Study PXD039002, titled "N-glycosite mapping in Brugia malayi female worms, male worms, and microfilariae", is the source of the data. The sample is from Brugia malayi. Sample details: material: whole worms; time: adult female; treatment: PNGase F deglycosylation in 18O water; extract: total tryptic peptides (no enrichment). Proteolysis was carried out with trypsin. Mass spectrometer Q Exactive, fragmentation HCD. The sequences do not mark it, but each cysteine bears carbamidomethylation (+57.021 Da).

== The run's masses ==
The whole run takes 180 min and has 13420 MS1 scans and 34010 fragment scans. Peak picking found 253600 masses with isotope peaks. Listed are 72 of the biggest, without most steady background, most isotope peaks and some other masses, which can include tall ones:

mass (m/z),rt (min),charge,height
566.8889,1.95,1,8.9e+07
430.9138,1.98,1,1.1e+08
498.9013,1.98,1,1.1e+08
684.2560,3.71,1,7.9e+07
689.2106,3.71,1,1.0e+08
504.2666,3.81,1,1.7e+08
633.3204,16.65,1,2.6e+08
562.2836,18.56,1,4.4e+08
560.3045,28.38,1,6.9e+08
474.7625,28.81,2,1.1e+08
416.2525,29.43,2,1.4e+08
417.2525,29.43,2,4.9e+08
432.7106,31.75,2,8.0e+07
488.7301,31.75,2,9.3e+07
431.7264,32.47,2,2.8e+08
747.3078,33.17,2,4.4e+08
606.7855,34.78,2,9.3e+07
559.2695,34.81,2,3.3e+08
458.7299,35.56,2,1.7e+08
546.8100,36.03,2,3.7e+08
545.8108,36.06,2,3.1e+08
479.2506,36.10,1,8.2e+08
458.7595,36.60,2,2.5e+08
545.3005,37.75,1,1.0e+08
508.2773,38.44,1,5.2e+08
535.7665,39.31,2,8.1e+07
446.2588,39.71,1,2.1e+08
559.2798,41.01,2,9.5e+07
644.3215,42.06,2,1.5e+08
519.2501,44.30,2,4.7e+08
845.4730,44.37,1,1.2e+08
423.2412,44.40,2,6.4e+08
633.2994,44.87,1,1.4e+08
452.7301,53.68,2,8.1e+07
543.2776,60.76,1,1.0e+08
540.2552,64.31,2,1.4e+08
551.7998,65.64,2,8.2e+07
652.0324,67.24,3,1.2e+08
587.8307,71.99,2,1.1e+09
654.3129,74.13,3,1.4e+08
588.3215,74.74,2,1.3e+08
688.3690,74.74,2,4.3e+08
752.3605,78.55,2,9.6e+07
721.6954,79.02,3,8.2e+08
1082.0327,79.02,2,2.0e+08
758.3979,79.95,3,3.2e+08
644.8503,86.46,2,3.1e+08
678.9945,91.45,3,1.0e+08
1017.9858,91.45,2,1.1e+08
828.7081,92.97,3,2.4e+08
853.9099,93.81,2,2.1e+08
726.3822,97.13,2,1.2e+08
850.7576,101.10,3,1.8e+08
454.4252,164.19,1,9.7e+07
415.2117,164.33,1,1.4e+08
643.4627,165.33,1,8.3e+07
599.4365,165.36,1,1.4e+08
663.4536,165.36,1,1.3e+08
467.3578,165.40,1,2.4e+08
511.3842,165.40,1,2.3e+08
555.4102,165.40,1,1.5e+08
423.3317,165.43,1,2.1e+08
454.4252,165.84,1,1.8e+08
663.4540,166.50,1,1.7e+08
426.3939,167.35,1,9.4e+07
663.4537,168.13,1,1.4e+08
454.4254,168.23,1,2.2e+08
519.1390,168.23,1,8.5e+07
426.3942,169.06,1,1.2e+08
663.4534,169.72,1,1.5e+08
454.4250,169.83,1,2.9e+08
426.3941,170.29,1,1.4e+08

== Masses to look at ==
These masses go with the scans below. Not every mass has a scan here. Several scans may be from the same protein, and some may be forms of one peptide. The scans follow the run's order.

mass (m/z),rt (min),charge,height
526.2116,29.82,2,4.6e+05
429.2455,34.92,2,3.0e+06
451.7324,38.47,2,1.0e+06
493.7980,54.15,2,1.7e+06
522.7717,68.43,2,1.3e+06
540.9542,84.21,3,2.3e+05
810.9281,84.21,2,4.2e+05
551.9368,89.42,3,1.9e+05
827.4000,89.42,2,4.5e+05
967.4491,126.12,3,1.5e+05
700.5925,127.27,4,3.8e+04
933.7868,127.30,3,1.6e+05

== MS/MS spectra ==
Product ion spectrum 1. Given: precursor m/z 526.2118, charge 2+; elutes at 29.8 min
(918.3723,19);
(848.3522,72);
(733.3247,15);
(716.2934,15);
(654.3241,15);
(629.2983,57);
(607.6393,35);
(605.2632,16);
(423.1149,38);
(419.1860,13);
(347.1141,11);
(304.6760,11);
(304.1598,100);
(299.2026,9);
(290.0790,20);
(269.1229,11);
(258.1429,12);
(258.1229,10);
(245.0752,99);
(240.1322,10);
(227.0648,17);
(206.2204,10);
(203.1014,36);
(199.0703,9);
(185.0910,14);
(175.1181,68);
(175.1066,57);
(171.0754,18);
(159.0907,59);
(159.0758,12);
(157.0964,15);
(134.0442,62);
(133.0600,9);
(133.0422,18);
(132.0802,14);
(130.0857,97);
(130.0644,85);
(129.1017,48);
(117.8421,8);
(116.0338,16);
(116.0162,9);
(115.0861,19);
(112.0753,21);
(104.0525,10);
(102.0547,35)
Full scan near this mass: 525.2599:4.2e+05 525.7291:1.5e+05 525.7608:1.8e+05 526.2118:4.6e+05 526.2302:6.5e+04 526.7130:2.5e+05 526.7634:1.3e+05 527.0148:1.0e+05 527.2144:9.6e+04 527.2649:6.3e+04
Peaks accounted for:
| m/z | ion |
|---|---|
| 134.0442 | y1 +D |
| 423.1149 | y3 +CE |
| 258.1429 | b2 +KE |
| 629.2983 | b5 +NAW |
| 918.3723 | b7 +CE |
| 116.0338 | y1-H2O |
| 245.0752 | y2-H2O |
| 240.1322 | b2-H2O |
| 102.0547 | E immonium |
| 133.0422 | C(cam) immonium |
| 159.0907 | W immonium |
Potential peptides:
#1 KENAWCED: 35%
Source protein: Skp1-related protein (Bm1_00275, A0A5S6PT77), if the peptide is right

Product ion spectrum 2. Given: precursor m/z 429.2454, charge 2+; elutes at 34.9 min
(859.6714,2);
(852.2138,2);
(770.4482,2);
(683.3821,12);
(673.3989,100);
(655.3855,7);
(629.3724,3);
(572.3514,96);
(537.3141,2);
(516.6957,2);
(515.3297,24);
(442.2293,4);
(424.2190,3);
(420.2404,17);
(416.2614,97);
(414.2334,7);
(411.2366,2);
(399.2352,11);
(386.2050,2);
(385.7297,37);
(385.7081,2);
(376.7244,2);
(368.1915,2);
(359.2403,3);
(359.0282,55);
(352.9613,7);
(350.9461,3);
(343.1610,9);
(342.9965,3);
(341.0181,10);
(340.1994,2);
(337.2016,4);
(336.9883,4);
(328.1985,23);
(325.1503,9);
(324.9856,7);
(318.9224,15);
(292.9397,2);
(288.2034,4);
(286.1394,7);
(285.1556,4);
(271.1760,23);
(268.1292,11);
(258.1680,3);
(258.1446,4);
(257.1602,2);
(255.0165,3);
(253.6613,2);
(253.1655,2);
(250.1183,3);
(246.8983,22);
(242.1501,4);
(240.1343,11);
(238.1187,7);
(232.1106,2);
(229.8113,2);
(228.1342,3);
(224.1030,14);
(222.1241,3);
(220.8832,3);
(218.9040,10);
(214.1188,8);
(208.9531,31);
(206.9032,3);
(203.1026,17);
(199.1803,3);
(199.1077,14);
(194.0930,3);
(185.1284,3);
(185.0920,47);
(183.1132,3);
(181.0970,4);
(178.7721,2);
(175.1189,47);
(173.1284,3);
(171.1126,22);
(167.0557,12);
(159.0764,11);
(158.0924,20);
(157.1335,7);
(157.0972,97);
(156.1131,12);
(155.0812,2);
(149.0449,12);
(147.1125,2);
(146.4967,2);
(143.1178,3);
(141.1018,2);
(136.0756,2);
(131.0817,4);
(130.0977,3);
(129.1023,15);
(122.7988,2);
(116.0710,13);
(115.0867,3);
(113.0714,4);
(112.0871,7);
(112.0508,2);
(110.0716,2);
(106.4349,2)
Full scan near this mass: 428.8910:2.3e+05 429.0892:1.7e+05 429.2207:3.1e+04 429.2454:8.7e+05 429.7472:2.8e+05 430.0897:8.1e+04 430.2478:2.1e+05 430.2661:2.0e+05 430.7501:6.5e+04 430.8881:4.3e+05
Peaks accounted for:
| m/z | ion |
|---|---|
| 175.1189 | y1 +R |
| 288.2034 | y2 +L |
| 359.2403 | y3 +A |
| 416.2614 | y4 +G |
| 515.3297 | y5 +V |
| 258.1680 | y5²⁺ |
| 572.3514 | y6 +G |
| 673.3989 | y7 +T |
| 337.2016 | y7²⁺ |
| 770.4482 | y8 +P |
| 385.7297 | y8²⁺ |
| 185.0920 | b2 +SP |
| 286.1394 | b3 +T |
| 343.1610 | b4 +G |
| 442.2293 | b5 +V |
| 158.0924 | y1-NH3 |
| 271.1760 | y2-NH3 |
| 399.2352 | y4-NH3 |
| 655.3855 | y7-H2O |
| 328.1985 | y7-H2O²⁺ |
| 376.7244 | y8-H2O²⁺ |
| 268.1292 | b3-H2O |
| 325.1503 | b4-H2O |
| 424.2190 | b5-H2O |
| 157.0972 | a2 |
| 258.1446 | a3 |
| 414.2334 | a5 |
| 420.2404 | precursor-H2O²⁺ |
| 131.0817 | int TG-CO |
| 157.1335 | int AL-CO |
| 159.0764 | int TG |
| 171.1126 | int PT-CO |
| 181.0970 | int PT-H2O |
| 185.1284 | int AL |
| 199.1077 | int PT |
| 214.1188 | int GVG |
| 228.1342 | int VGA |
| 242.1501 | int GAL |
| 285.1556 | int GVGA |
| 112.0871 | R-NH3 immonium |
Potential peptides:
#1 SPTGVGALR: 99%
Source protein: 40S ribosomal protein S19S, putative (bma-rps-19.2, A0A0K0J045)

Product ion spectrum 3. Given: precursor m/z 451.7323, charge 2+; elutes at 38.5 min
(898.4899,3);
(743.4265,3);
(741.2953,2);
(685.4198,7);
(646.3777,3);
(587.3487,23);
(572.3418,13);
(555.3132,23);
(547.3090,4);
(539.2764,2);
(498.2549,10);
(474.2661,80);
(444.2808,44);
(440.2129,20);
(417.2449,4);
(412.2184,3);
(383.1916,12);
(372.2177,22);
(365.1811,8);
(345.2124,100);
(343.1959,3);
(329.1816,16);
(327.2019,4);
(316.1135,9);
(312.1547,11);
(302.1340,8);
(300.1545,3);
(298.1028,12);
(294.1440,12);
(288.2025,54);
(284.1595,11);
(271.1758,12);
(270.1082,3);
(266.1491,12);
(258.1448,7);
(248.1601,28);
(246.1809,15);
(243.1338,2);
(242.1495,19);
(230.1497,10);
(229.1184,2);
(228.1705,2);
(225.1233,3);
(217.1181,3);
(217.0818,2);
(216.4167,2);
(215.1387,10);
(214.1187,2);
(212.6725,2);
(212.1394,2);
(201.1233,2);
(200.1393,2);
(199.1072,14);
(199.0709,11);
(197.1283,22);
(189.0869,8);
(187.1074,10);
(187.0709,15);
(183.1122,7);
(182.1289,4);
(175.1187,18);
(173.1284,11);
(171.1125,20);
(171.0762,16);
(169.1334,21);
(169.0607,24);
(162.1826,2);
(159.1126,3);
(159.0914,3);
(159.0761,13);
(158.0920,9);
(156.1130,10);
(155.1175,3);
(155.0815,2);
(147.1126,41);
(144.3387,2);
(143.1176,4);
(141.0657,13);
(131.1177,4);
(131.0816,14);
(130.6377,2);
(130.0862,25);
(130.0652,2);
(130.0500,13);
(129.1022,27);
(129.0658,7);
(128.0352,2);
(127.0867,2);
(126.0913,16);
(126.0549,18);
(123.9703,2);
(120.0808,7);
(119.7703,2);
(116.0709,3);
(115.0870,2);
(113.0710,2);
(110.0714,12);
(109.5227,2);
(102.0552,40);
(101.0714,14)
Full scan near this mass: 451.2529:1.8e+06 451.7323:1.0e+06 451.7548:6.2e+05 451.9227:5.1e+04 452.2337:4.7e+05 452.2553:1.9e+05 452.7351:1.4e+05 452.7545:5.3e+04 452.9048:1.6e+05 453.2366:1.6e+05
Peaks accounted for:
| m/z | ion |
|---|---|
| 175.1187 | y1 +R |
| 288.2025 | y2 +I |
| 417.2449 | y3 +E |
| 474.2661 | y4 +G |
| 587.3487 | y5 +I |
| 187.0709 | b2 +EG |
| 316.1135 | b3 +E |
| 158.0920 | y1-NH3 |
| 271.1758 | y2-NH3 |
| 169.0607 | b2-H2O |
| 298.1028 | b3-H2O |
| 102.0552 | a1 |
| 159.0761 | a2 |
| 300.1545 | int GEI |
Potential peptides:
#1 EGEIGEIR: 95%
Source protein: Bm9080 (Bm18077, A0A0K0JY14)

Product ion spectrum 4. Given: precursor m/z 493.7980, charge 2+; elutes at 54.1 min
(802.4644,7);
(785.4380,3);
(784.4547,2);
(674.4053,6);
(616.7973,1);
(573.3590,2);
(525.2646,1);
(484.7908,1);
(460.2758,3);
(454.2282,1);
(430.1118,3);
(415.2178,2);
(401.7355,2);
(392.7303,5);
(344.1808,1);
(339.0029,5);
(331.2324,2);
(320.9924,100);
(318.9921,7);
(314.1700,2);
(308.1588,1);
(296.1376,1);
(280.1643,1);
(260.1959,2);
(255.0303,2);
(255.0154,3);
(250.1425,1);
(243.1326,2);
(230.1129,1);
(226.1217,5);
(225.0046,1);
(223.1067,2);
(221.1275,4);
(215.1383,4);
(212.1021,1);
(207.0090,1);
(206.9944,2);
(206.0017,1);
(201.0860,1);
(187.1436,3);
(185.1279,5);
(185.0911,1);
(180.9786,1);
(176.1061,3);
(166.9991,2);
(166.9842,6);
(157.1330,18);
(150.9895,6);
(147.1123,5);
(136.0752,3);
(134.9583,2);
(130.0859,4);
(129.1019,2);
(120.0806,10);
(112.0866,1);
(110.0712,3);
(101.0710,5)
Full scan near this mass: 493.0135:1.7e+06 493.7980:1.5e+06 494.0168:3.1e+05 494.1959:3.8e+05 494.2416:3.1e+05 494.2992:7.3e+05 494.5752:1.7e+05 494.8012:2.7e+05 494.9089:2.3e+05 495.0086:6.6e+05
Peaks accounted for:
| m/z | ion |
|---|---|
| 147.1123 | y1 +K |
| 260.1959 | y2 +I |
| 331.2324 | y3 +A |
| 460.2758 | y4 +E |
| 573.3590 | y5 +L |
| 674.4053 | y6 +T |
| 802.4644 | y7 +Q |
| 401.7355 | y7²⁺ |
| 185.1279 | b2 +AL |
| 129.1019 | y1-H2O |
| 130.0859 | y1-NH3 |
| 784.4547 | y7-H2O |
| 785.4380 | y7-NH3 |
| 392.7303 | y7-H2O²⁺ |
| 157.1330 | a2 |
| 484.7908 | precursor-H2O²⁺ |
| 314.1700 | int LEA |
| 344.1808 | int TLE |
| 415.2178 | int TLEA |
| 101.0710 | Q immonium |
Potential peptides:
#1 ALQTLEAIK: 99%
Source protein: 40S ribosomal protein S19S, putative (bma-rps-19.2, A0A0K0J045)

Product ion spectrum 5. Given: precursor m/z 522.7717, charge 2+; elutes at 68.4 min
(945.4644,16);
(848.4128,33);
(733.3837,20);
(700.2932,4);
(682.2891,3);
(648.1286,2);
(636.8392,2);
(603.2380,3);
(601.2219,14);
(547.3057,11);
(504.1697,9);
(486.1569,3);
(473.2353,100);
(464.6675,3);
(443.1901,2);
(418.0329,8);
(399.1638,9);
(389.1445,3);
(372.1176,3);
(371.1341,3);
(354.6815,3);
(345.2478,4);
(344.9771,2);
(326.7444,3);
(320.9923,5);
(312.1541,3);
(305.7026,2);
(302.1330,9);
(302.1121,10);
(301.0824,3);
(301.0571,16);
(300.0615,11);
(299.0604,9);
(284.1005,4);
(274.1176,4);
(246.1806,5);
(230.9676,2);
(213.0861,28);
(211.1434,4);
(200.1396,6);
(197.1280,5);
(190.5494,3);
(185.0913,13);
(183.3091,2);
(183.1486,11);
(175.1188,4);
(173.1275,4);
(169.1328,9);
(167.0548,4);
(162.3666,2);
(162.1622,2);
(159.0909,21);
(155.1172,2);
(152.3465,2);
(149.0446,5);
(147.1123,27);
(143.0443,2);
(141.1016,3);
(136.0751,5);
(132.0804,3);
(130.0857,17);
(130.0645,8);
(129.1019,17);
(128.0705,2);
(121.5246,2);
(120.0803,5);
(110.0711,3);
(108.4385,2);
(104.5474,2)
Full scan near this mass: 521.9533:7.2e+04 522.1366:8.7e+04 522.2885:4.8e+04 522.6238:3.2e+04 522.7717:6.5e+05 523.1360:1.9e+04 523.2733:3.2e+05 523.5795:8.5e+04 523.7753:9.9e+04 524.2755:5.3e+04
Peaks accounted for:
| m/z | ion |
|---|---|
| 147.1123 | y1 +K |
| 246.1806 | y2 +V |
| 345.2478 | y3 +V |
| 547.3057 | y5 +SD |
| 733.3837 | y6 +W |
| 848.4128 | y7 +D |
| 945.4644 | y8 +P |
| 473.2353 | y8²⁺ |
| 197.1280 | b2 +VP |
| 312.1541 | b3 +D |
| 700.2932 | b6 +WSD |
| 129.1019 | y1-H2O |
| 130.0857 | y1-NH3 |
| 169.1328 | a2 |
| 185.0913 | int PD-CO |
| 213.0861 | int PD |
| 274.1176 | int WS |
| 302.1121 | int DW |
| 302.1330 | int SDV |
| 371.1341 | int DWS-H2O |
| 389.1445 | int DWS |
| 399.1638 | int PDW |
| 504.1697 | int DWSD |
| 601.2219 | int PDWSD |
| 159.0909 | W immonium |
Potential peptides:
#1 VPDWSDVVK: 99%
Source protein: 40S ribosomal protein S19S, putative (bma-rps-19.2, A0A0K0J045)

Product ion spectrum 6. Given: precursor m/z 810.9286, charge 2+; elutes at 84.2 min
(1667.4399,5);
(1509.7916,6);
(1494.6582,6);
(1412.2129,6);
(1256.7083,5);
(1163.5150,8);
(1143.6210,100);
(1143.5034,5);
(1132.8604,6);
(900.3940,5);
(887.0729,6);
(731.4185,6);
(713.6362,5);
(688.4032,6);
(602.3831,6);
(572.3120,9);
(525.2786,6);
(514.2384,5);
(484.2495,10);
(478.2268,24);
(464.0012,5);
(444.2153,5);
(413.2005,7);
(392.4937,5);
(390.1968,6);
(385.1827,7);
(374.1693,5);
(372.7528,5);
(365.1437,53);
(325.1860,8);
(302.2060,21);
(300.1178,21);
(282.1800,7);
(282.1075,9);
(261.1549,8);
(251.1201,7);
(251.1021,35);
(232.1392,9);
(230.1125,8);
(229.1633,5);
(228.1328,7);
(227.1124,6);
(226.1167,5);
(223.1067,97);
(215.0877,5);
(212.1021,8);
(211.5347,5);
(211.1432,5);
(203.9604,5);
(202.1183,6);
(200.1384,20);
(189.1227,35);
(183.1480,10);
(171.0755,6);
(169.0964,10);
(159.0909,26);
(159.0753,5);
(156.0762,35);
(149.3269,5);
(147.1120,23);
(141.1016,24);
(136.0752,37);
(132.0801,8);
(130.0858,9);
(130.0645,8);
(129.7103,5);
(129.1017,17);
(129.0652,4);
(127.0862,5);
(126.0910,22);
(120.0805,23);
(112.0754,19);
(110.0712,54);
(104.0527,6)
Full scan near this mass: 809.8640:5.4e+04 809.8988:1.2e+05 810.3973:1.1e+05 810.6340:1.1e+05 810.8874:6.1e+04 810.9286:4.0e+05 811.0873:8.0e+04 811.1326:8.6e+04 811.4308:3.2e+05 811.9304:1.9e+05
Peaks accounted for:
| m/z | ion |
|---|---|
| 147.1120 | y1 +K |
| 602.3831 | y5 |
| 731.4185 | y6 +E |
| 1143.6210 | y10 |
| 572.3120 | y10²⁺ |
| 1256.7083 | y11 +L |
| 251.1021 | b2 +SY |
| 365.1437 | b3 +N |
| 478.2268 | b4 +L |
| 129.1017 | y1-H2O |
| 130.0858 | y1-NH3 |
| 223.1067 | a2 |
| 282.1075 | int PSD-H2O |
| 300.1178 | int PSD |
| 325.1860 | int NLP |
| 413.2005 | int LPSD |
| 136.0752 | Y immonium |
Potential peptides:
#1 SYNLPSDIEIQTLK: 90%
Source protein: Bm9080 (Bm18077, A0A0K0JY14)

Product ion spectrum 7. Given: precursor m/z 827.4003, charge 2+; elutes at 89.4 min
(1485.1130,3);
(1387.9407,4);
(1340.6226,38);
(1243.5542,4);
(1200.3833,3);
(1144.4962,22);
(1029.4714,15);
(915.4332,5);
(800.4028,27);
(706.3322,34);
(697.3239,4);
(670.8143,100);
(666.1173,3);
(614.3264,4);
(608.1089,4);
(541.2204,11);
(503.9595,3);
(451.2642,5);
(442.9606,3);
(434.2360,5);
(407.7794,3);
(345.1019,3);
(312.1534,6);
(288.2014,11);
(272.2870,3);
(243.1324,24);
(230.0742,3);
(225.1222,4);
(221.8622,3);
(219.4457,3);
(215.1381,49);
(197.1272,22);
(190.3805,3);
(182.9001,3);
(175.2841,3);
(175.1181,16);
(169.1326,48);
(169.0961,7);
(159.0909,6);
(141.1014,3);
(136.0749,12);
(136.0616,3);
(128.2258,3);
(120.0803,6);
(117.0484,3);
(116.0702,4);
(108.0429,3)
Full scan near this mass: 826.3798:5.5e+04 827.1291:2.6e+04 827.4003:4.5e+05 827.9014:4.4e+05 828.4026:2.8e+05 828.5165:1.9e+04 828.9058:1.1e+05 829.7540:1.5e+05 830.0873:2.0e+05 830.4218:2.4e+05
Peaks accounted for:
| m/z | ion |
|---|---|
| 175.1181 | y1 +R |
| 288.2014 | y2 +I |
| 451.2642 | y3 +Y |
| 614.3264 | y4 +Y |
| 800.4028 | y5 +W |
| 915.4332 | y6 +D |
| 1029.4714 | y7 +N |
| 1144.4962 | y8 +D |
| 1340.6226 | y10 +PV |
| 670.8143 | y10²⁺ |
| 706.3322 | y11²⁺ +A |
| 243.1324 | b2 +EL |
| 434.2360 | y3-NH3 |
| 697.3239 | y11-H2O²⁺ |
| 225.1222 | b2-H2O |
| 215.1381 | a2 |
| 141.1014 | int AP-CO |
| 169.0961 | int AP |
| 169.1326 | int PV-CO |
| 197.1272 | int PV |
| 230.0742 | int DN |
| 312.1534 | int PVD |
| 345.1019 | int DND |
| 541.2204 | int PVDND |
| 136.0749 | Y immonium |
| 159.0909 | W immonium |
Potential peptides:
#1 ELAPVDNDWYYIR: 99%
Source protein: 40S ribosomal protein S19S, putative (bma-rps-19.2, A0A0K0J045)

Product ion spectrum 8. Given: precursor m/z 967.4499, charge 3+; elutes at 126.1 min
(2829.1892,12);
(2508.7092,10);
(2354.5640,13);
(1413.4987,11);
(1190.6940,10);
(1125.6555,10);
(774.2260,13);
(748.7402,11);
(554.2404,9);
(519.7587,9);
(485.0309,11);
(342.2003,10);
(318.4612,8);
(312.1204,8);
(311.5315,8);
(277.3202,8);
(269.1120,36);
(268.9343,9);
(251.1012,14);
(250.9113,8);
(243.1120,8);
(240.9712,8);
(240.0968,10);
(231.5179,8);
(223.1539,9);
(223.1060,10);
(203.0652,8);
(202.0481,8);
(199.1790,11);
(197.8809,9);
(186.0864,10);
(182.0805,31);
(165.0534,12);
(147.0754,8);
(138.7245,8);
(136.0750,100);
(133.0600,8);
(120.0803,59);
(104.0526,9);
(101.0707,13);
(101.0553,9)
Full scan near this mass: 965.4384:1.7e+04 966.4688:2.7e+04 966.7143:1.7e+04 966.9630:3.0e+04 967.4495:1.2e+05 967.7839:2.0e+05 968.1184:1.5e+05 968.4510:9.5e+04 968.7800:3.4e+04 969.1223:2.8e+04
Peaks accounted for: none made
Potential peptides: no peptide assigned

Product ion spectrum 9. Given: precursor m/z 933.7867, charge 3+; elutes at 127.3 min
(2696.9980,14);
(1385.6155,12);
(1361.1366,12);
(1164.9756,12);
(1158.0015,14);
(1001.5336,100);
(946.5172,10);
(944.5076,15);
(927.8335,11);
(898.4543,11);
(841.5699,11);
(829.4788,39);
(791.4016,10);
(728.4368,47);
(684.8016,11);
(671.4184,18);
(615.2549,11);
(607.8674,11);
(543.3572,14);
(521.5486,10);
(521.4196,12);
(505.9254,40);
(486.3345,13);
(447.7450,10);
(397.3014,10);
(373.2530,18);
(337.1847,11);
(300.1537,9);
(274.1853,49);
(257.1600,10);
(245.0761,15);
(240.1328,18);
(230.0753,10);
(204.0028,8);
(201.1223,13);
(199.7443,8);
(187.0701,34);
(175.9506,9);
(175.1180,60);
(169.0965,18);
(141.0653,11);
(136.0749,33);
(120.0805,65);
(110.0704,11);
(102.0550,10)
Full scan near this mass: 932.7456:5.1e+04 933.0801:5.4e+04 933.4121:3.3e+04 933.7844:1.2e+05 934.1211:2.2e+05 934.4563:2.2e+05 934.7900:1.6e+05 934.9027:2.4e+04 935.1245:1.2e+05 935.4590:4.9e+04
Peaks accounted for:
| m/z | ion |
|---|---|
| 175.1180 | y1 +R |
| 274.1853 | y2 +V |
| 373.2530 | y3 +V |
| 486.3345 | y4 +L |
| 543.3572 | y5 +G |
| 671.4184 | y6 +Q |
| 728.4368 | y7 +G |
| 829.4788 | y8 +T |
| 944.5076 | y9 +D |
| 1001.5336 | y10 +G |
| 257.1600 | y2-NH3 |
| 187.0701 | int GE |
| 230.0753 | int DN |
| 245.0761 | int DE |
| 300.1537 | int ALD |
| 102.0550 | E immonium |
| 120.0805 | F immonium |
| 136.0749 | Y immonium |
Potential peptides:
#1 LFYDDNFGVGEALDELGDTGQGLVVR: 90%
Source protein: Alpha-mannosidase (bma-aman-1, A0A0I9N571)

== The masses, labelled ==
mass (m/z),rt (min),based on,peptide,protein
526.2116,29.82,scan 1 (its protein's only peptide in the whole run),KENAWCED (only a guess),"Skp1-related protein (A0A5S6PT77), if the peptide is right (rests on one peptide)"
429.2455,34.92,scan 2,SPTGVGALR,bma-rps-19.2
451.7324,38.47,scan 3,EGEIGEIR,Bm9080 (A0A0K0JY14)
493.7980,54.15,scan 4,ALQTLEAIK,bma-rps-19.2
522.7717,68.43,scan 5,VPDWSDVVK,bma-rps-19.2
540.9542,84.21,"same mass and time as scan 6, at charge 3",SYNLPSDIEIQTLK,Bm9080 (A0A0K0JY14)
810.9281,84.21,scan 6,SYNLPSDIEIQTLK,Bm9080 (A0A0K0JY14)
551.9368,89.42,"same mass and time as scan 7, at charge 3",ELAPVDNDWYYIR,bma-rps-19.2
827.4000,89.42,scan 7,ELAPVDNDWYYIR,bma-rps-19.2
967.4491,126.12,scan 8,unknown,-
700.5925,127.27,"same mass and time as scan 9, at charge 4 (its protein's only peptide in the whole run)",LFYDDNFGVGEALDELGDTGQGLVVR,bma-aman-1 (rests on one peptide)
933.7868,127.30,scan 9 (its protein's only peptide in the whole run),LFYDDNFGVGEALDELGDTGQGLVVR,bma-aman-1 (rests on one peptide)

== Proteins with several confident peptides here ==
- Scans 2, 4, 5 and 7: 4 peptides of 40S ribosomal protein S19S, putative (bma-rps-19.2, A0A0K0J045). These scans cover residues 31-39, 45-57, 69-77 and 104-112 of its 150 residues.
- Scans 3 and 6: 2 peptides of Bm9080 (Bm18077, A0A0K0JY14). These scans cover residues 71-78 and 84-97 of its 114 residues.